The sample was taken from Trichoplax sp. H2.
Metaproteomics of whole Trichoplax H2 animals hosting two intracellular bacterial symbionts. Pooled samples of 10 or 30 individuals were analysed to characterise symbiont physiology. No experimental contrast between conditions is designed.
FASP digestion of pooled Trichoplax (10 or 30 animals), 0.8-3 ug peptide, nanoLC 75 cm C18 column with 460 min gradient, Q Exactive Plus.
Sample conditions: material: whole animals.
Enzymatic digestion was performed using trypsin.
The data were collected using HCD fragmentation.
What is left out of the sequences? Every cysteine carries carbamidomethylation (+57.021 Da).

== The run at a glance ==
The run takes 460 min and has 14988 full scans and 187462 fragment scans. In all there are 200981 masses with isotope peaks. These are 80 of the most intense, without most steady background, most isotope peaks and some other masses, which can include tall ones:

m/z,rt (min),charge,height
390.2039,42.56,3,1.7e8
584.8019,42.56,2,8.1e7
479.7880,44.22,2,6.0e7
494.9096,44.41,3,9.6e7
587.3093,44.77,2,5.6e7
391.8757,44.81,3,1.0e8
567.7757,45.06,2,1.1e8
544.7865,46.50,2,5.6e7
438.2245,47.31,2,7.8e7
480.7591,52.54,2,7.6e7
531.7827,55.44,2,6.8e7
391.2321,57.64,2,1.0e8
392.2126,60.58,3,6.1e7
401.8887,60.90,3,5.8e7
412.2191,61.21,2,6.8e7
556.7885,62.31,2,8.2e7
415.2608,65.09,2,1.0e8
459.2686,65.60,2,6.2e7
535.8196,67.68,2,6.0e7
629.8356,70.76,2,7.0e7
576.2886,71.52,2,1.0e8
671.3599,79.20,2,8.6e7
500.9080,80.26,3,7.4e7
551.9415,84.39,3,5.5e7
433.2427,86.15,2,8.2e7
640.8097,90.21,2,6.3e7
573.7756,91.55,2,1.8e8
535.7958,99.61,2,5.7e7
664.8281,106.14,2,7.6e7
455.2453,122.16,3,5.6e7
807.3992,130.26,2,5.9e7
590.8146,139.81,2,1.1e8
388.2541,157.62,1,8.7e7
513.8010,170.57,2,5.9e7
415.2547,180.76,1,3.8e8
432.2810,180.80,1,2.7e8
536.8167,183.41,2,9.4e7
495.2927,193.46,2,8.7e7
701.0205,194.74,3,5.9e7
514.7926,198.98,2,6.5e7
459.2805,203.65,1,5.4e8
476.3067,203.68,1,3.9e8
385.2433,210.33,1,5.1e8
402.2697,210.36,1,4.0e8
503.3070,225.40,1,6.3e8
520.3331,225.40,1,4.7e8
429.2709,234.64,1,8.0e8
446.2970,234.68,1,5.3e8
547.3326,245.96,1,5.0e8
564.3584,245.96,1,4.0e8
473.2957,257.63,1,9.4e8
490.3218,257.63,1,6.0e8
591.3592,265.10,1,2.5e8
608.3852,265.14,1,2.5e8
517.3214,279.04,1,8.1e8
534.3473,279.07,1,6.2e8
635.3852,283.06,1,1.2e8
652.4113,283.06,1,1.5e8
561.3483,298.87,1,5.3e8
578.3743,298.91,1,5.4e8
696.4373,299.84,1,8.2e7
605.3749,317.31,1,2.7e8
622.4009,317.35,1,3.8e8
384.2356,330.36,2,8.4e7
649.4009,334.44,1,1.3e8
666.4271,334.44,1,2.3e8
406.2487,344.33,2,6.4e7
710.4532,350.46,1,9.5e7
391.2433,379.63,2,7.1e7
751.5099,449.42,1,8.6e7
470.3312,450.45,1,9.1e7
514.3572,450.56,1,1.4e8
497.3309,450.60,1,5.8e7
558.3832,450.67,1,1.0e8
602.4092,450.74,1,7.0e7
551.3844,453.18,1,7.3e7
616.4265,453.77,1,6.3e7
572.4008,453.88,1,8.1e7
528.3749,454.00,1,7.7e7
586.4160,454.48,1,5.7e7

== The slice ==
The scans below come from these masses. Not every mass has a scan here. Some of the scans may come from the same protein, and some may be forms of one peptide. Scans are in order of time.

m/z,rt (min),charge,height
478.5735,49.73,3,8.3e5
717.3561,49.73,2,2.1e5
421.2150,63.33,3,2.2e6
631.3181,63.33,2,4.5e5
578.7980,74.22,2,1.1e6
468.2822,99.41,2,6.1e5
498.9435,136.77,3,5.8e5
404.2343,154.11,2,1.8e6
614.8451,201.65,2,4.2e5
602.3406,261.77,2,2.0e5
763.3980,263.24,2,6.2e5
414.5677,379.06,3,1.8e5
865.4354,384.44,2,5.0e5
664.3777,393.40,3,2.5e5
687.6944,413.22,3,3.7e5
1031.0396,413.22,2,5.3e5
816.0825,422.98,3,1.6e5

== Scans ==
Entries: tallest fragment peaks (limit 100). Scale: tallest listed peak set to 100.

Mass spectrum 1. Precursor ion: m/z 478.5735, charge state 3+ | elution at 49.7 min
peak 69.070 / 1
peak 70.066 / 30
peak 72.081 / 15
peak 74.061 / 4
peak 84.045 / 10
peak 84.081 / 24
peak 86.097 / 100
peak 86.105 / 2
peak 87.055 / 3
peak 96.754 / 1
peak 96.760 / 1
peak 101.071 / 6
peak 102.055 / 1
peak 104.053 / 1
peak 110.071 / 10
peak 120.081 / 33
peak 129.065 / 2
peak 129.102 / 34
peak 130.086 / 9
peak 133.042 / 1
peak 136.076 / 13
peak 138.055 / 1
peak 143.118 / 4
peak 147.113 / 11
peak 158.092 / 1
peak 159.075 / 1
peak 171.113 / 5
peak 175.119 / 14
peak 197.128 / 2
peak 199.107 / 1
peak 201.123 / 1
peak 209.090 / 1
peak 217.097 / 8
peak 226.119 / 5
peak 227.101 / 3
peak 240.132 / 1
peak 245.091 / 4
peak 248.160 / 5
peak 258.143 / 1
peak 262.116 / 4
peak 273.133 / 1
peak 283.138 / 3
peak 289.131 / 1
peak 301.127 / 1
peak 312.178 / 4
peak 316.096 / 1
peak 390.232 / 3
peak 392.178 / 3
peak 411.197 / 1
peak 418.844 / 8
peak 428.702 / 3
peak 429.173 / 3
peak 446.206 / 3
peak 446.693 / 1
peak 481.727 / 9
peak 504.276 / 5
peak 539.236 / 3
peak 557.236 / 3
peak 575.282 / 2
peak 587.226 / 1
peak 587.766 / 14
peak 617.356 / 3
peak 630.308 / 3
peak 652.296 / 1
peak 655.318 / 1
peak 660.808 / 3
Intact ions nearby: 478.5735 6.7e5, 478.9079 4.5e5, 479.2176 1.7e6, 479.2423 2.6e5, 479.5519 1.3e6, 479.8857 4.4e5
Peptide call: LGNKECDINSGVK
Certainty: 99%
Labelled peaks:
y1: 147.113
y1^2: 74.061
y4: 390.232
y5: 504.276
y6: 617.356
y10^2: 575.282
y12^2: 660.808
b2: 171.113
y1-H2O: 129.102
y1-NH3: 130.086
y12-NH3^2: 652.296
a2: 143.118
imm V: 72.081
imm E-H2O: 84.045
imm K-NH3: 84.081
imm L/I: 86.097
imm N: 87.055
imm E: 102.055
imm C(cam): 133.042

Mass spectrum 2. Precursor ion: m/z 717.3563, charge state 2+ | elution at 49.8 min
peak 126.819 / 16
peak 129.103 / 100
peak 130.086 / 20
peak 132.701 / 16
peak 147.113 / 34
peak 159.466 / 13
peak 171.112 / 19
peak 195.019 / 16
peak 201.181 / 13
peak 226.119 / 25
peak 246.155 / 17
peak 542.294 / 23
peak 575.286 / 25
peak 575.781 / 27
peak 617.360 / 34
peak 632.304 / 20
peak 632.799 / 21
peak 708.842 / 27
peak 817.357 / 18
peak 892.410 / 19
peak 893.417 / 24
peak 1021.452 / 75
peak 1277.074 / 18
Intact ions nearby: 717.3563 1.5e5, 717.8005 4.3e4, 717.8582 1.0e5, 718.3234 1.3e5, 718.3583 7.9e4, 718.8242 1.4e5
Same neutral mass as scan 1, at another charge and at about the same time. The peaks in common include scan 1's b2, y1, y6 and y10^2.
Peptide call: LGNKECDINSGVK
Certainty: 99%
Labelled peaks:
y1: 147.113
y6: 617.360
y8: 892.410
y9: 1021.452
y10^2: 575.286
y11^2: 632.304
b2: 171.112
b5: 542.294
b7: 817.357
y1-H2O: 129.103
y1-NH3: 130.086
p-NH3^2: 708.842
y11^2+i: 632.799

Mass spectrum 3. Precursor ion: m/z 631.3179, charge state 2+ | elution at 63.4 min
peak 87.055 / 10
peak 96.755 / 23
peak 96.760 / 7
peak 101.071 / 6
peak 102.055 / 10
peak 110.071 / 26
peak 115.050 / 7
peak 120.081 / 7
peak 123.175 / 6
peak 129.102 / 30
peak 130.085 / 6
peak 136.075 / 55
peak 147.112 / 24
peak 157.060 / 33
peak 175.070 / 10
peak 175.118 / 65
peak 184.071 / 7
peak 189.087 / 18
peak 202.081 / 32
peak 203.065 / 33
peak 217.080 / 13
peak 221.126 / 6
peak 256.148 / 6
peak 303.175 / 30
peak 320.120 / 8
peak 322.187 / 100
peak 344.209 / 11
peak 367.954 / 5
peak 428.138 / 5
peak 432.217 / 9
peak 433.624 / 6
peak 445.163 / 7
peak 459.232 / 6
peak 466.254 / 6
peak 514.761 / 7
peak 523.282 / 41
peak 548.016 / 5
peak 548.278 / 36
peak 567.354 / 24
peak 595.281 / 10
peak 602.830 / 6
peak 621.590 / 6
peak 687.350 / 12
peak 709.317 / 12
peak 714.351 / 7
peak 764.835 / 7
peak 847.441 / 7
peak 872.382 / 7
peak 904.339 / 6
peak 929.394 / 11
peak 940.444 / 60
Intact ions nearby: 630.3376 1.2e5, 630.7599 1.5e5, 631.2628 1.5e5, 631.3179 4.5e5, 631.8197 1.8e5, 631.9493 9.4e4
Peptide call: SENNIRPEFR
Certainty: 99%
Labelled peaks:
y1: 175.118
y2: 322.187
y4: 548.278
y7^2: 466.254
y8^2: 523.282
b2: 217.080
b4: 445.163
b6: 714.351
b8: 940.444
y5-NH3: 687.350
y8-NH3^2: 514.761
b4-NH3: 428.138
a2: 189.087
imm N: 87.055
imm E: 102.055
imm F: 120.081

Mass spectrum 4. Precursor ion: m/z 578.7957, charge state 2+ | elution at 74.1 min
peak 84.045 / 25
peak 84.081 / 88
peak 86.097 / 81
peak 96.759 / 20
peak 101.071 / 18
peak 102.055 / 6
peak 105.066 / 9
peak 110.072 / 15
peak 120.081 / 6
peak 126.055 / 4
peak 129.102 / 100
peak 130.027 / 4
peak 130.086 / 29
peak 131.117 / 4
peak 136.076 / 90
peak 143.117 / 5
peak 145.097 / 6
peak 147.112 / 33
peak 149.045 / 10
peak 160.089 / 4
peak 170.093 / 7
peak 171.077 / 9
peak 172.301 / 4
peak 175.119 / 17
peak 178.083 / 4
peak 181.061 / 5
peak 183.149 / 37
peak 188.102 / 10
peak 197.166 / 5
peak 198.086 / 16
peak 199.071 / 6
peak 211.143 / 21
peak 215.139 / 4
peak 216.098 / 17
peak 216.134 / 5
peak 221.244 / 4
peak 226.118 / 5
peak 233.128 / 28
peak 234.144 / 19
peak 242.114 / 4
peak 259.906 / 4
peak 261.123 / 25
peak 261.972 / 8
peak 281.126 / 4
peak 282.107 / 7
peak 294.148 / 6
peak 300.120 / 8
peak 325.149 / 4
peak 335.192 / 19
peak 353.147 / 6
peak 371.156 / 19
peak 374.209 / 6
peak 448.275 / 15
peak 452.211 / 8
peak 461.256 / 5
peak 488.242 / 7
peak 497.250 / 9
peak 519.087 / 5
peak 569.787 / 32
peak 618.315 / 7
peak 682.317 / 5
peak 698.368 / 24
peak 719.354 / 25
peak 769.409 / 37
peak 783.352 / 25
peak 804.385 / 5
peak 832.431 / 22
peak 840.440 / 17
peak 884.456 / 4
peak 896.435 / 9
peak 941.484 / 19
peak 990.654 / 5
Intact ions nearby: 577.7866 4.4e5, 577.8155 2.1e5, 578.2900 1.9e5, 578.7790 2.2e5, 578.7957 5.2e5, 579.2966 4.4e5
Peptide call: QSTAASYLTSK
Certainty: 99%
Labelled peaks:
y1: 147.112
y2: 234.144
y3: 335.192
y4: 448.275
y6: 698.368
y7: 769.409
y8: 840.440
y9: 941.484
b2: 216.098
y1-H2O: 129.102
y1-NH3: 130.086
y2-H2O: 216.134
b2-H2O: 198.086
b2-NH3: 199.071
b3-NH3: 300.120
b4-NH3: 371.156
b8-H2O: 804.385
a1: 101.071
a2: 188.102
p-H2O^2: 569.787
internal LT: 215.139
imm Q-NH3: 84.045
imm K-NH3: 84.081
imm L/I: 86.097
imm Y: 136.076

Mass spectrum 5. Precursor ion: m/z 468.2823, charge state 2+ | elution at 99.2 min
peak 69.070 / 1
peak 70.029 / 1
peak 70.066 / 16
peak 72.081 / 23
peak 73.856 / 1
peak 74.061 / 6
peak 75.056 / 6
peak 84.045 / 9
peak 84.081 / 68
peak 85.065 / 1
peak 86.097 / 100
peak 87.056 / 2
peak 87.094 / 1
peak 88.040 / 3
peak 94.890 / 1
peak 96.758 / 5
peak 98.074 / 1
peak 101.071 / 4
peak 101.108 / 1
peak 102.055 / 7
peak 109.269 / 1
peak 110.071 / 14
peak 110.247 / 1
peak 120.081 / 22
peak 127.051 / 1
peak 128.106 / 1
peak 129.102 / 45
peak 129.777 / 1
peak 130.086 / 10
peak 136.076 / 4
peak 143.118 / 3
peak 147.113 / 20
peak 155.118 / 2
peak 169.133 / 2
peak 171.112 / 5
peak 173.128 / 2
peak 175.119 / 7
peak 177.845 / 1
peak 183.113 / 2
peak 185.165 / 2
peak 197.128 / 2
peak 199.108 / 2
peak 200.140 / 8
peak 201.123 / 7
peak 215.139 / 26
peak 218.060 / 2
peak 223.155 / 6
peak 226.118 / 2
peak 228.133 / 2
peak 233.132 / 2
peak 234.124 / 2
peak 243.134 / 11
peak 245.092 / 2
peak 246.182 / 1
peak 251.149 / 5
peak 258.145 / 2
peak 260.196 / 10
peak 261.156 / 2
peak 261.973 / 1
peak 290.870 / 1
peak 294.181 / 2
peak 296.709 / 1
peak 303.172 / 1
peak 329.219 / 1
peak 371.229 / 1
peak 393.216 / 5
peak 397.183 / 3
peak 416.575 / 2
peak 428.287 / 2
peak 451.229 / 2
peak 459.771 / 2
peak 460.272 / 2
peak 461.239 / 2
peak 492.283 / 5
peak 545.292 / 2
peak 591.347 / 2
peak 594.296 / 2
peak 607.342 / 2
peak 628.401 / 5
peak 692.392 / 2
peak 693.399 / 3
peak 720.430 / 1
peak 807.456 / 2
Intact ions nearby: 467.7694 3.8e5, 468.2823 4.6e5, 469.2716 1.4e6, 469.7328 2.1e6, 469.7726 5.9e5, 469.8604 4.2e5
Peptide call: KSLFAELK
Certainty: 99%
Labelled peaks:
y1: 147.113
y2: 260.196
y4: 460.272
y5: 607.342
y6: 720.430
y7: 807.456
b3: 329.219
y1-H2O: 129.102
y1-NH3: 130.086
y3-H2O: 371.229
b2-NH3: 199.108
a1: 101.108
p-NH3^2: 459.771
internal LFAE: 461.239
imm E-H2O: 84.045
imm K-NH3: 84.081
imm L/I: 86.097
imm E: 102.055
imm F: 120.081

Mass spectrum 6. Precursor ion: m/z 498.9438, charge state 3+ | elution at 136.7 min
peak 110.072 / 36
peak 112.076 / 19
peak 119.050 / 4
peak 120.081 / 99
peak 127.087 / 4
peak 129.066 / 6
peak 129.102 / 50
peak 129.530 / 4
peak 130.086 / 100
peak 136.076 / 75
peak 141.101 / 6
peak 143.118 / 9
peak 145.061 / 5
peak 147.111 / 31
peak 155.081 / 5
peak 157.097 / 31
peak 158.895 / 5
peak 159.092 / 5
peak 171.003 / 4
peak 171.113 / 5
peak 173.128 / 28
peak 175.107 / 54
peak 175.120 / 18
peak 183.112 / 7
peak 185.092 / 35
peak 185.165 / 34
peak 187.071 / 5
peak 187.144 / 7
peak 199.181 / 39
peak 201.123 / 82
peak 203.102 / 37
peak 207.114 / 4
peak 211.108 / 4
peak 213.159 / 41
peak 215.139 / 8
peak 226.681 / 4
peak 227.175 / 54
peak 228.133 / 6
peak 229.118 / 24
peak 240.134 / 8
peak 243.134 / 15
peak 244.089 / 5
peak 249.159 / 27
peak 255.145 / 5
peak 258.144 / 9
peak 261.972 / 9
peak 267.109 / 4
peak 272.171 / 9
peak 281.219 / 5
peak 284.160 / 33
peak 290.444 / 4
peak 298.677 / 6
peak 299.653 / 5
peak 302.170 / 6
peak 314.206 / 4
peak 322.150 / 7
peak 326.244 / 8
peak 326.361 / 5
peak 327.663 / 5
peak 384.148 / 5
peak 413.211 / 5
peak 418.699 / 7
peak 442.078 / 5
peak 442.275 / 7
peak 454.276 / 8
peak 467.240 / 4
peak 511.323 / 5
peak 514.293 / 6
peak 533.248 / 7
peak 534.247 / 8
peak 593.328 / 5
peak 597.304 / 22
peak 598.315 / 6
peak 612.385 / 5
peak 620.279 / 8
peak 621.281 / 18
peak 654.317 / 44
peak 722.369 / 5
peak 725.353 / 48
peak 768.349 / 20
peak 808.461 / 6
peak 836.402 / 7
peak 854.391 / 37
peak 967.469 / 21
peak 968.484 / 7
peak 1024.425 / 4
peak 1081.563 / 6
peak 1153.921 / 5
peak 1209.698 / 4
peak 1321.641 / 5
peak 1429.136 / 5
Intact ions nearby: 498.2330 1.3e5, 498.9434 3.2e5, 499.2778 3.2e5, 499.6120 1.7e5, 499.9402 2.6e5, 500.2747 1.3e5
Peptide call: TTVLLLEAGPSHEK
Certainty: 99%
Labelled peaks:
y1: 147.111
y3: 413.211
y3^2: 207.114
y5: 597.304
y6: 654.317
y6^2: 327.663
y7: 725.353
y8: 854.391
y9: 967.469
b2: 203.102
b3: 302.170
y1-H2O: 129.102
y1-NH3: 130.086
y2-H2O: 258.144
y8-H2O^2: 418.699
b2-H2O: 185.092
b3-H2O: 284.160
a2: 175.107
internal TVL: 314.206
internal PSH: 322.150
internal VLL: 326.244
imm H: 110.072

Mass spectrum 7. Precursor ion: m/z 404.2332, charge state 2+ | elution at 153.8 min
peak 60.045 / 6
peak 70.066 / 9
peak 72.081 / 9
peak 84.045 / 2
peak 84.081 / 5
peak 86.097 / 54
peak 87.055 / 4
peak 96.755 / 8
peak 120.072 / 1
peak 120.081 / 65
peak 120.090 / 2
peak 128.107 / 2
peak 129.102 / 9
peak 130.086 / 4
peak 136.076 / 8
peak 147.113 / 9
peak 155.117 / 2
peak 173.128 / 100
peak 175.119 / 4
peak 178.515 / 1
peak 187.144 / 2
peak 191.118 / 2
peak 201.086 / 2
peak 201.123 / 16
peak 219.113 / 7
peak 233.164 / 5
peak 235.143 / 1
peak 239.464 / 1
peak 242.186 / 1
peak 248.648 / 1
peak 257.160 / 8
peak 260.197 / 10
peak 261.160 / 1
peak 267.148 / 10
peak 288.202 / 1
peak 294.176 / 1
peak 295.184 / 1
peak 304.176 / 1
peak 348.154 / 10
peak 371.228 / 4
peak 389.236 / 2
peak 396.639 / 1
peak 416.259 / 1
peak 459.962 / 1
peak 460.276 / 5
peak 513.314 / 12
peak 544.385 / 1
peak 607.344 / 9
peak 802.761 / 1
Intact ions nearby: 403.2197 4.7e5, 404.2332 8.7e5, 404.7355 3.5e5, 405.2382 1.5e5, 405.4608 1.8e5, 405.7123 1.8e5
Compared with scan 5, the neutral mass is about 128.10 Da lighter. Shared peaks include that scan's y1, y2, y4 and y5. Shifted by that mass: scan 5's b3 to 201.123 (b2 here).
Peptide call: SLFAELK
Certainty: 98%
Labelled peaks:
y1: 147.113
y2: 260.197
y3: 389.236
y4: 460.276
y5: 607.344
y5^2: 304.176
b2: 201.123
y1-H2O: 129.102
y1-NH3: 130.086
y2-H2O: 242.186
y3-H2O: 371.228
a1: 60.045
a2: 173.128
internal FA-CO: 191.118
internal AE: 201.086
internal FA: 219.113
internal LF-CO: 233.164
internal LF: 261.160
internal FAE: 348.154
imm E-H2O: 84.045
imm K-NH3: 84.081
imm L/I: 86.097
imm F: 120.081

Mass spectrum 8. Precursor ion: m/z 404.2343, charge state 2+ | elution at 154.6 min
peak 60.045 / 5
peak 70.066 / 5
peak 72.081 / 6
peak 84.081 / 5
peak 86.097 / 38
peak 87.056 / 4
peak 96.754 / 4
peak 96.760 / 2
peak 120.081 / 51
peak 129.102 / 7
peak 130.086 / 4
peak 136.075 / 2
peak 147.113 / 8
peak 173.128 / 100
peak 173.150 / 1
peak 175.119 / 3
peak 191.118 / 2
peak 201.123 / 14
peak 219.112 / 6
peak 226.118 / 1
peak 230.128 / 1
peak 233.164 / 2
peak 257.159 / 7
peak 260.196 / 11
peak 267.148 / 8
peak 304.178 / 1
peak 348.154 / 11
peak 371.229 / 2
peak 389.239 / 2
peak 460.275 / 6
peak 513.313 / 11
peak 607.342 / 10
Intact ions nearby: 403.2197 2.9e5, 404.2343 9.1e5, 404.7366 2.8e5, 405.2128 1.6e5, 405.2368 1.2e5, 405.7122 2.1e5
Same precursor as scan 7. Shared peaks include that scan's b2, y1, y2, y3, y4, y5 and y5^2.
Peptide call: SLFAELK
Certainty: 98%
Labelled peaks:
y1: 147.113
y2: 260.196
y3: 389.239
y4: 460.275
y5: 607.342
y5^2: 304.178
b2: 201.123
y1-H2O: 129.102
y1-NH3: 130.086
y3-H2O: 371.229
a1: 60.045
a2: 173.128
internal FA-CO: 191.118
internal FA: 219.112
internal FAE: 348.154
imm K-NH3: 84.081
imm L/I: 86.097
imm F: 120.081

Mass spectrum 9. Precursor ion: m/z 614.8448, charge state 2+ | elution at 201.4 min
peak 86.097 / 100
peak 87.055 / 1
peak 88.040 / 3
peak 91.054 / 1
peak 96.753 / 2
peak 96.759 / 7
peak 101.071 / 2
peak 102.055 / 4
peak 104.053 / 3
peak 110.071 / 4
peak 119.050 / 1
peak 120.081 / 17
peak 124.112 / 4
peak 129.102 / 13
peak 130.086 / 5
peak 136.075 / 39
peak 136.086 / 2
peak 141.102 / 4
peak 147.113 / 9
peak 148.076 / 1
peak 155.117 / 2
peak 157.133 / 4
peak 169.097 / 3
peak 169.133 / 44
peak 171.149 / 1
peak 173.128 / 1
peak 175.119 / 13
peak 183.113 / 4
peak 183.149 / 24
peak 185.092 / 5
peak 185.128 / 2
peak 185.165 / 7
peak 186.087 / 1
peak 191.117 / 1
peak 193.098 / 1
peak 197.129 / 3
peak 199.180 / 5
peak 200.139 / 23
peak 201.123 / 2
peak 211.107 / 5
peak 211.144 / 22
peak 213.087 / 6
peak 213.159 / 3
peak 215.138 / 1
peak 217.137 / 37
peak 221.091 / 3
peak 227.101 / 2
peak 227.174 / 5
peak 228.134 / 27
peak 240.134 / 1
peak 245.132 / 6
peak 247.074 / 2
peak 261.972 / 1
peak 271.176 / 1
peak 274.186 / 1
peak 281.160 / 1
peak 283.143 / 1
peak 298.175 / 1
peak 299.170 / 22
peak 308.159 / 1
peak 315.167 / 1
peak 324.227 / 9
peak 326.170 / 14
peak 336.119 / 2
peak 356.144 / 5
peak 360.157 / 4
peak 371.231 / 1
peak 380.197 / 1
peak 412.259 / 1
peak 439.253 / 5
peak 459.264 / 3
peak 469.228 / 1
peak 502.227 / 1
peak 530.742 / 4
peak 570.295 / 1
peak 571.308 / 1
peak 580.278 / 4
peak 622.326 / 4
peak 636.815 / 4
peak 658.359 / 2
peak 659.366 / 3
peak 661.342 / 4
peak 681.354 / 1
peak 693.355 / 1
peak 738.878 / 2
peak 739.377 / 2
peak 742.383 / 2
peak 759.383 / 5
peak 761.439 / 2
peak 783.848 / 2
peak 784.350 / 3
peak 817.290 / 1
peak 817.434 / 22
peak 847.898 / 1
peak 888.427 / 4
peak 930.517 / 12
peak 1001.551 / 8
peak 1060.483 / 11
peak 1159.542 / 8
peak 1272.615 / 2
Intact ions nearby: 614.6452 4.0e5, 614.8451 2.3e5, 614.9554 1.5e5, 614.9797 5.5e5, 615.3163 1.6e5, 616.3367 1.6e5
Peptide call: NLAIGVNCLVR
Certainty: 99%
Labelled peaks:
y1: 175.119
y2: 274.186
y5: 661.342
y7: 817.434
y8: 930.517
y9: 1001.551
b2: 228.134
b3: 299.170
b4: 412.259
b2-NH3: 211.107
b3-H2O: 281.160
a1: 87.055
a2: 200.139
a3: 271.176
imm L/I: 86.097

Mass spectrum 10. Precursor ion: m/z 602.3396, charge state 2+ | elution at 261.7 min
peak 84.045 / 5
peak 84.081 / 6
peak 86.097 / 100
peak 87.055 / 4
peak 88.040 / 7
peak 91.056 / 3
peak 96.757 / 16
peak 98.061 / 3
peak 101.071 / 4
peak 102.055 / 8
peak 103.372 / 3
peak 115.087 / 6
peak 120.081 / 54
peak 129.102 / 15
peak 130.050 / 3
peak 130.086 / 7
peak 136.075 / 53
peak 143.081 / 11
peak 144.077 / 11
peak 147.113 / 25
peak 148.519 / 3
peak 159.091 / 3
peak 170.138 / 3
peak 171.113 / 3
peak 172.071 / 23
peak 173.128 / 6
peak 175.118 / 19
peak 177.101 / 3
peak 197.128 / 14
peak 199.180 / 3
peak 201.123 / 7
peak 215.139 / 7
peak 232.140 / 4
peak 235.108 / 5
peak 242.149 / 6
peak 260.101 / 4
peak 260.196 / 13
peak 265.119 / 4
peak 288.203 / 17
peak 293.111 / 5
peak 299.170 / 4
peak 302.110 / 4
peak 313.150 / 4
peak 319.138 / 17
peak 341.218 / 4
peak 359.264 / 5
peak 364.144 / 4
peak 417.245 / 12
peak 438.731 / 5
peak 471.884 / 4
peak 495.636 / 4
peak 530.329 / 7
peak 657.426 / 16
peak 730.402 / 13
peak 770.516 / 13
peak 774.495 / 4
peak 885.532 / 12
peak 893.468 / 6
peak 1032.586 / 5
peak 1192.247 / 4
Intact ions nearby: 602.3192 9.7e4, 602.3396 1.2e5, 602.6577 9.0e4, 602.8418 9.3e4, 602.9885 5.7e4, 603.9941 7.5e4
Peptide call: NGFDLGQLVIK
Certainty: 99%
Labelled peaks:
y1: 147.113
y2: 260.196
y3: 359.264
y6: 657.426
y7: 770.516
y8: 885.532
b2: 172.071
b3: 319.138
y1-H2O: 129.102
y1-NH3: 130.086
b3-NH3: 302.110
a1: 87.055
a2: 144.077
internal LG: 171.113
internal QL: 242.149
internal LGQ: 299.170
internal QLV: 341.218
imm Q-NH3: 84.045
imm K-NH3: 84.081
imm L/I: 86.097
imm D: 88.040
imm Q: 101.071
imm F: 120.081

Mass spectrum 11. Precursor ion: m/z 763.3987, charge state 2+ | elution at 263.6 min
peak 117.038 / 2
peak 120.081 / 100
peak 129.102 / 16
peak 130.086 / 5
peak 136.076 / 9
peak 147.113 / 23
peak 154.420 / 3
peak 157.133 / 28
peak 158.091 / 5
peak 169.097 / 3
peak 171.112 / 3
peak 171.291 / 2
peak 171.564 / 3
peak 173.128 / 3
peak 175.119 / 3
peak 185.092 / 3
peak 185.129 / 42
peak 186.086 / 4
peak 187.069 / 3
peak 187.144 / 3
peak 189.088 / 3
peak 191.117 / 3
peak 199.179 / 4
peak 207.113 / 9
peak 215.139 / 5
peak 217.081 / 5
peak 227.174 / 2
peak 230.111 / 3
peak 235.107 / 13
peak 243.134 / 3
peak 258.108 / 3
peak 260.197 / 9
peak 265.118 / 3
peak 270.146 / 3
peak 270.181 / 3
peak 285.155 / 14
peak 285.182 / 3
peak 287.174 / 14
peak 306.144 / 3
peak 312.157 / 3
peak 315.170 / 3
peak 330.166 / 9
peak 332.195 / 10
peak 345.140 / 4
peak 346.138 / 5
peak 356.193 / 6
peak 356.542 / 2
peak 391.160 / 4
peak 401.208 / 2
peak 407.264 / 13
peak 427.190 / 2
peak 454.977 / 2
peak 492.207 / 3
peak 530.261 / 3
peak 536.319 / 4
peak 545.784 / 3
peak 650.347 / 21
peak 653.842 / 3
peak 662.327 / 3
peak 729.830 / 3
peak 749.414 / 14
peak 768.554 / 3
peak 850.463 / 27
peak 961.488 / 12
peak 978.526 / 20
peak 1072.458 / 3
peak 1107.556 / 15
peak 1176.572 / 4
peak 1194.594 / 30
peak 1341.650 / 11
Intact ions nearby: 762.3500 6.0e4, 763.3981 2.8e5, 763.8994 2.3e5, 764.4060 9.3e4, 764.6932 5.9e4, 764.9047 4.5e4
Peptide call: LAFSEQTVNEFLK
Certainty: 99%
Labelled peaks:
y1: 147.113
y2: 260.197
y3: 407.264
y5: 650.347
y6: 749.414
y7: 850.463
y8: 978.526
y9: 1107.556
y10: 1194.594
y11: 1341.650
b2: 185.129
b3: 332.195
y1-H2O: 129.102
y1-NH3: 130.086
y8-NH3: 961.488
y9-NH3^2: 545.784
y10-H2O: 1176.572
y11-H2O^2: 662.327
b5-H2O: 530.261
a2: 157.133
internal SE-CO: 189.088
internal FS-CO: 207.113
internal SE: 217.081
internal QT: 230.111
internal FS: 235.107
internal EQ: 258.108
internal AFS: 306.144
internal SEQ: 345.140
internal NEF: 391.160
internal FSEQ: 492.207
imm F: 120.081

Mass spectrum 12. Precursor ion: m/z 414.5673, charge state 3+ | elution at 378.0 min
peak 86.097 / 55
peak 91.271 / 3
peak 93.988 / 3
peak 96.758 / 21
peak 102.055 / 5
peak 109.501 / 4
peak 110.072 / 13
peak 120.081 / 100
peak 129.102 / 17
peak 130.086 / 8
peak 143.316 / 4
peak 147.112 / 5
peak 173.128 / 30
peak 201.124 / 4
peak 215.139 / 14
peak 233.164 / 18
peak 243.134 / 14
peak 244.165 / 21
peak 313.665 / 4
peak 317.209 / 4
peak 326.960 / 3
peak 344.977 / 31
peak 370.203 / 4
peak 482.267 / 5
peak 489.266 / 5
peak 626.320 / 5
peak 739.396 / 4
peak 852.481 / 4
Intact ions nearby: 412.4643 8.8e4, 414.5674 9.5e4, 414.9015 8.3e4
Peptide call: FLELIHGLGDK
Certainty: 99%
Labelled peaks:
y1: 147.112
y5: 489.266
y6: 626.320
y6^2: 313.665
y7: 739.396
y7^2: 370.203
y8: 852.481
y1-H2O: 129.102
y1-NH3: 130.086
y9-H2O^2: 482.267
a2: 233.164
internal LE-CO: 215.139
internal LE: 243.134
imm L/I: 86.097
imm E: 102.055
imm H: 110.072
imm F: 120.081

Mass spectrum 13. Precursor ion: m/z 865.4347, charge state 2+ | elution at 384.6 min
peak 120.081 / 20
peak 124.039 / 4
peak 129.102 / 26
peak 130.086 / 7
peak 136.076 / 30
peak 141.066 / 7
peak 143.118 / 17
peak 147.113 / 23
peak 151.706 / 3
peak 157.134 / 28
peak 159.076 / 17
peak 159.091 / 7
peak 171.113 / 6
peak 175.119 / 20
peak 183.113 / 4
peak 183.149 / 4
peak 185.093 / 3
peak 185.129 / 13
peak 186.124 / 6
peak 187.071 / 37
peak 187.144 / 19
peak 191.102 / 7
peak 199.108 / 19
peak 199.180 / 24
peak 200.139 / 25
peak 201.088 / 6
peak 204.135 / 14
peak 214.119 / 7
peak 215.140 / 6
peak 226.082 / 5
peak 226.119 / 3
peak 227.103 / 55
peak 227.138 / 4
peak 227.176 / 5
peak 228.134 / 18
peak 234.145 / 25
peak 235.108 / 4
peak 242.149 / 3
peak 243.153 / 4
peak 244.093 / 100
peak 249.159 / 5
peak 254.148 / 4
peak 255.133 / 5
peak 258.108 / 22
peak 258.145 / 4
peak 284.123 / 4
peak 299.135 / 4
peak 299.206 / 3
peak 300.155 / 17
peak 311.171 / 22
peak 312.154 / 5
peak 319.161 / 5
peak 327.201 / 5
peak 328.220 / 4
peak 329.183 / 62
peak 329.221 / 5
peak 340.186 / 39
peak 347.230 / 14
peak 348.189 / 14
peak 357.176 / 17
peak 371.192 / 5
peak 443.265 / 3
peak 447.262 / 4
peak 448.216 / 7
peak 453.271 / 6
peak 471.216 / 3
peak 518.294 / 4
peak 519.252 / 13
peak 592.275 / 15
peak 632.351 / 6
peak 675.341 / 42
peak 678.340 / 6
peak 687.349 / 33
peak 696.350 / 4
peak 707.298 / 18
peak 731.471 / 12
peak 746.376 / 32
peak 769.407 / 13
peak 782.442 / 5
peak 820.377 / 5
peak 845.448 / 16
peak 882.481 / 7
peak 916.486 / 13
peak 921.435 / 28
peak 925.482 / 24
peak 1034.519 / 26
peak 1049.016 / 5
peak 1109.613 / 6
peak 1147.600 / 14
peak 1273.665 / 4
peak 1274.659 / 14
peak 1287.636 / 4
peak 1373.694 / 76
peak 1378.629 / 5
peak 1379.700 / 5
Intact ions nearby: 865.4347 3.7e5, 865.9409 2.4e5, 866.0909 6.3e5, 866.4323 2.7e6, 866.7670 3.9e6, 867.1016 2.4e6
Peptide call: GEGLPEILTIDSWDGK
Certainty: 99%
Labelled peaks:
y1: 147.113
y2: 204.135
y3: 319.161
y5: 592.275
y6: 707.298
y7: 820.377
y8: 921.435
y9: 1034.519
y10: 1147.600
y12: 1373.694
y12^2: 687.349
b2: 187.071
b3: 244.093
b4: 357.176
b7: 696.350
y1-H2O: 129.102
y1-NH3: 130.086
y2-H2O: 186.124
b3-H2O: 226.082
b7-H2O: 678.340
a2: 159.076
a4: 329.183
internal ILT: 328.220
internal LPE: 340.186
internal LPEI: 453.271
imm W: 159.091
Probably co-isolated: AIDAECSPNSTAAAQNILHTWAVR (3+, m/z 866.09): y1 175.119, b2 185.129, b3 300.155, b4 371.192, y5 632.351, y6 769.407, y9 1109.613

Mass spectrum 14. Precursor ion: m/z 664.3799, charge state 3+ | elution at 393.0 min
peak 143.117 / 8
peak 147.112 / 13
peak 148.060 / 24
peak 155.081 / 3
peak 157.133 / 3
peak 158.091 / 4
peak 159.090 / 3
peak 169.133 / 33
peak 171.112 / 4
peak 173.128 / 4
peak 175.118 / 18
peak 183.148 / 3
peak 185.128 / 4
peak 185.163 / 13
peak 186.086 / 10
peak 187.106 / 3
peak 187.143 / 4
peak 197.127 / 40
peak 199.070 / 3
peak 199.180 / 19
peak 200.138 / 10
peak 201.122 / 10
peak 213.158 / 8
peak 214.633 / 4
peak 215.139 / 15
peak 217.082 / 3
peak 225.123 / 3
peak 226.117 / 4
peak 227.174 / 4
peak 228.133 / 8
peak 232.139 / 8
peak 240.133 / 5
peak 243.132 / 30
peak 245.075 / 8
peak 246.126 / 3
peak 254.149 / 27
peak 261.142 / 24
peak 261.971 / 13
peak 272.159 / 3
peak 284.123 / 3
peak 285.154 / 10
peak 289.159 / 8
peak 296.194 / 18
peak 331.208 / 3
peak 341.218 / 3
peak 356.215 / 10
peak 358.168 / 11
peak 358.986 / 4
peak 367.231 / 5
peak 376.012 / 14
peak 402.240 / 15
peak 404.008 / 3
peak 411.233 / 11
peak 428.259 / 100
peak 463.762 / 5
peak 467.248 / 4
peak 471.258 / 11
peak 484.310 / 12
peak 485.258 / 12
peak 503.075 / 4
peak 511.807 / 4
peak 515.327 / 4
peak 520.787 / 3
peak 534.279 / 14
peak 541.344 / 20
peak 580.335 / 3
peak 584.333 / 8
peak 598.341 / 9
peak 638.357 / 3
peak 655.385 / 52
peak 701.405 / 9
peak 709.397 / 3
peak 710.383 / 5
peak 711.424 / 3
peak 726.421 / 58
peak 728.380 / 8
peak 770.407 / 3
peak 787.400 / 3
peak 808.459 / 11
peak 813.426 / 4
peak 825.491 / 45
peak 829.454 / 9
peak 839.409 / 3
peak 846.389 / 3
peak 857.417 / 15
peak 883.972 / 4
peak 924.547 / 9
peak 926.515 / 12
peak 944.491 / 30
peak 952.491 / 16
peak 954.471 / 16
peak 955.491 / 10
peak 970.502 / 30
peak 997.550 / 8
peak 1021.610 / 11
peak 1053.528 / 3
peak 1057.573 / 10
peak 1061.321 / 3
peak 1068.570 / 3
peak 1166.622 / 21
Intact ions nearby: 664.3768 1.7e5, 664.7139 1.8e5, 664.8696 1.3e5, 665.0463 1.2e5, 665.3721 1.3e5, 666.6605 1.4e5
Peptide call: EDLEKLEIPVVANLPVGR
Certainty: 99%
Labelled peaks:
y1: 175.118
y2: 232.139
y3: 331.208
y4: 428.259
y4^2: 214.633
y5: 541.344
y6: 655.385
y7: 726.421
y8: 825.491
y9: 924.547
y10: 1021.610
b2: 245.075
b6: 728.380
b7: 857.417
b8: 970.502
b9^2: 534.279
b10: 1166.622
y1-NH3: 158.091
y4-NH3: 411.233
y6-NH3: 638.357
y7-NH3: 709.397
y8-NH3: 808.459
b7-H2O: 839.409
b8-H2O: 952.491
a2: 217.082
internal VA-CO: 143.117
internal PV-CO: 169.133
internal VA: 171.112
internal AN: 186.086
internal PV: 197.127
internal NL-CO: 200.138
internal LE-CO: 215.139
internal LE-H2O: 225.123
internal NL: 228.133
internal LE: 243.132
internal PVG: 254.149
internal VAN: 285.154
internal PVV: 296.194
internal LEI: 356.215
internal PVVA: 367.231
internal LEKL: 484.310

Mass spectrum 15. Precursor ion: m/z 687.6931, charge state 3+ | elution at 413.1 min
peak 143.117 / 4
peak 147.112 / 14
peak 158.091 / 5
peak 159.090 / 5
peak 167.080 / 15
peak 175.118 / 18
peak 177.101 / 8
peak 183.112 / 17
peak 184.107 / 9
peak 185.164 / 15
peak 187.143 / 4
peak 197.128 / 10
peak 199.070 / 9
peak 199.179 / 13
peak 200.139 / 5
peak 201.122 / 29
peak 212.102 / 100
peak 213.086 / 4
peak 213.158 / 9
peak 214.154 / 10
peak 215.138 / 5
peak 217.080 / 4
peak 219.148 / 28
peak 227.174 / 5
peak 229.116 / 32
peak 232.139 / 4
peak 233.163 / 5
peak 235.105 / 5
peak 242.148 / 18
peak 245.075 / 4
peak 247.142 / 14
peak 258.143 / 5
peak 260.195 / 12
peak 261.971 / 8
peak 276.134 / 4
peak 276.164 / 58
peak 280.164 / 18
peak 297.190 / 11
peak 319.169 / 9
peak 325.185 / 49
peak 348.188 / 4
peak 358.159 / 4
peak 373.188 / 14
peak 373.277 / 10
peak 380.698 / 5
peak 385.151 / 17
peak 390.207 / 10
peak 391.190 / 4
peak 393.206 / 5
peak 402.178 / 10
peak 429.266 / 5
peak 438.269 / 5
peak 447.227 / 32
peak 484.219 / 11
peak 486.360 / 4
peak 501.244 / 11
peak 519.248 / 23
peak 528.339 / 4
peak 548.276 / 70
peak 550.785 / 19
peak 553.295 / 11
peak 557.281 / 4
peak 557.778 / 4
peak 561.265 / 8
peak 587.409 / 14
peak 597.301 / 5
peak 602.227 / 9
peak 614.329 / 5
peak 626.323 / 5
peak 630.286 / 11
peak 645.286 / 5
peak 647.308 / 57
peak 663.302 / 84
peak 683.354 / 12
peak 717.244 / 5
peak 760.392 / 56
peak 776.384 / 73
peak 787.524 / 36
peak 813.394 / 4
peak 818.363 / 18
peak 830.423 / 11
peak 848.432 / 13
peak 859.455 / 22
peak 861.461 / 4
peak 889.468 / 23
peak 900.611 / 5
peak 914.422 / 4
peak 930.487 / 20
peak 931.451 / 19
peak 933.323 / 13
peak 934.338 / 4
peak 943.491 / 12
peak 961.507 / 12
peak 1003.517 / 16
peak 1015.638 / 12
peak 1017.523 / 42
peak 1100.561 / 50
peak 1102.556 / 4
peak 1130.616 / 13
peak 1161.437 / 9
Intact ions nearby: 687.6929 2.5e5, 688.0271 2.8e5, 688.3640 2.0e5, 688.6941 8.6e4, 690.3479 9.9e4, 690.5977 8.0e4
Peptide call: QLCVISFLPNILDTGASGR
Certainty: 90%
Labelled peaks:
y1: 175.118
y2: 232.139
y3: 319.169
y4: 390.207
y5: 447.227
y6: 548.276
y7: 663.302
y8: 776.384
y9: 889.468
y10: 1003.517
y11: 1100.561
y11^2: 550.785
b2: 242.148
b3: 402.178
b4: 501.244
b5: 614.329
b7: 848.432
b8: 961.507
y1-NH3: 158.091
y7-H2O: 645.286
b3-NH3: 385.151
b4-NH3: 484.219
b5-NH3: 597.301
b6-H2O: 683.354
b7-H2O: 830.423
a2: 214.154
internal LPN: 325.185
internal ISF: 348.188
internal LCV: 373.188
internal LPNI: 438.269
internal PNILD: 553.295

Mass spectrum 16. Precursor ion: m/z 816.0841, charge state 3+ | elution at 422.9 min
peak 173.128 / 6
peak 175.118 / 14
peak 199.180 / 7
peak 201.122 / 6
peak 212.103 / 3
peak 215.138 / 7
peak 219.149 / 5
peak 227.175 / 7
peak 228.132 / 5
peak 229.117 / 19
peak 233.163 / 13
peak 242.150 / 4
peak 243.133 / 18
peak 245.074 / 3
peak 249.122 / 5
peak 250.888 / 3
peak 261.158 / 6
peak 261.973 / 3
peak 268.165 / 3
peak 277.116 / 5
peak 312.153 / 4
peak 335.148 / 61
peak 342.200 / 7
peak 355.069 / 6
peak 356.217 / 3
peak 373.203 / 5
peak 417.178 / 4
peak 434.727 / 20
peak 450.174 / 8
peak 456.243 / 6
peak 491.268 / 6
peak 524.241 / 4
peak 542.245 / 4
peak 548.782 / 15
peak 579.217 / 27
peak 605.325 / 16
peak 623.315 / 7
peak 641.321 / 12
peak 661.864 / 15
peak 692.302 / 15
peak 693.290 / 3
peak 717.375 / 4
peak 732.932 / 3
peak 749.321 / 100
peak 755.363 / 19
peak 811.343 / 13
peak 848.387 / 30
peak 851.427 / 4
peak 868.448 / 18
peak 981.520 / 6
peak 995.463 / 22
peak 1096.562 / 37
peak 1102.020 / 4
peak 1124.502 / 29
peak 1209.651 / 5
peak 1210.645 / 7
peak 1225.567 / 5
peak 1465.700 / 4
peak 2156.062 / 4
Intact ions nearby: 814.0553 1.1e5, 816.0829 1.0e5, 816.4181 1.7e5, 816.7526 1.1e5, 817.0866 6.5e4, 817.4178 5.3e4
Peptide call: NPQTTVNILDLIEFVGIEDCR
Certainty: 70%
Next best: PNQTTVNILDLIEFVGIEDCR (5%)
Labelled peaks for the leading candidate:
y1: 175.118
y2: 335.148
y3: 450.174
y4: 579.217
y5: 692.302
y6: 749.321
y7: 848.387
y8: 995.463
y9: 1124.502
y12: 1465.700
b2: 212.103
b6: 641.321
b7: 755.363
b8: 868.448
b9: 981.520
b10: 1096.562
b11: 1209.651
b5-H2O: 524.241
b6-H2O: 623.315
b8-NH3: 851.427
internal TV-CO: 173.128
internal IL-CO: 199.180
internal TV: 201.122
internal IE-CO: 215.138
internal IL: 227.175
internal NI: 228.132
internal LD: 229.117
internal IE: 243.133
internal ED: 245.074
internal EF-CO: 249.122
internal EF: 277.116
internal ILD: 342.200
internal LIE: 356.217
internal NILD: 456.243

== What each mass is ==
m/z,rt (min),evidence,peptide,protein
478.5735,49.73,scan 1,LGNKECDINSGVK,Glucose-methanol-choline oxidoreductase N-terminal domain-containing protein (B3RNL5)
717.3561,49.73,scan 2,LGNKECDINSGVK,Glucose-methanol-choline oxidoreductase N-terminal domain-containing protein (B3RNL5)
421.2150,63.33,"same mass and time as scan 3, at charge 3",SENNIRPEFR,Glucose-methanol-choline oxidoreductase N-terminal domain-containing protein (B3RNL5)
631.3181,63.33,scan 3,SENNIRPEFR,Glucose-methanol-choline oxidoreductase N-terminal domain-containing protein (B3RNL5)
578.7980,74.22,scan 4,QSTAASYLTSK,Glucose-methanol-choline oxidoreductase N-terminal domain-containing protein (B3RNL5)
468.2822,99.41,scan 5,KSLFAELK,protein disulfide-isomerase (B3SA60)
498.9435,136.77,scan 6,TTVLLLEAGPSHEK,Glucose-methanol-choline oxidoreductase N-terminal domain-containing protein (B3RNL5)
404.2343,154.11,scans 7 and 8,SLFAELK,protein disulfide-isomerase (B3SA60)
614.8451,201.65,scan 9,NLAIGVNCLVR,Glucose-methanol-choline oxidoreductase N-terminal domain-containing protein (B3RNL5)
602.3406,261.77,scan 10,NGFDLGQLVIK,Glucose-methanol-choline oxidoreductase N-terminal domain-containing protein (B3RNL5)
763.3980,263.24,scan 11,LAFSEQTVNEFLK,protein disulfide-isomerase (B3SA60)
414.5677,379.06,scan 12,FLELIHGLGDK,protein disulfide-isomerase (B3SA60)
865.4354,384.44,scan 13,GEGLPEILTIDSWDGK,protein disulfide-isomerase (B3SA60)
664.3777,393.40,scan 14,EDLEKLEIPVVANLPVGR,Glucose-methanol-choline oxidoreductase N-terminal domain-containing protein (B3RNL5)
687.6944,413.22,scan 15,QLCVISFLPNILDTGASGR,protein disulfide-isomerase (B3SA60)
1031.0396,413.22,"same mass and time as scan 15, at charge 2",QLCVISFLPNILDTGASGR,protein disulfide-isomerase (B3SA60)
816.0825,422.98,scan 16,NPQTTVNILDLIEFVGIEDCR (uncertain),-

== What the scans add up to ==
- Scans 1, 2, 3, 4, 6, 9, 10 and 14: 7 peptides of Glucose-methanol-choline oxidoreductase N-terminal domain-containing protein (TRIADDRAFT_53208, B3RNL5, Trichoplax adhaerens). These scans cover residues 44-57, 125-134, 167-190, 195-205, 211-221 and 272-289 of its 556 residues.
- Scans 5, 7, 8, 11, 12, 13 and 15: 6 peptides of protein disulfide-isomerase (TRIADDRAFT_50999, B3SA60, Trichoplax adhaerens). These scans cover residues 286-304, 307-317, 357-377 and 391-406 of its 434 residues.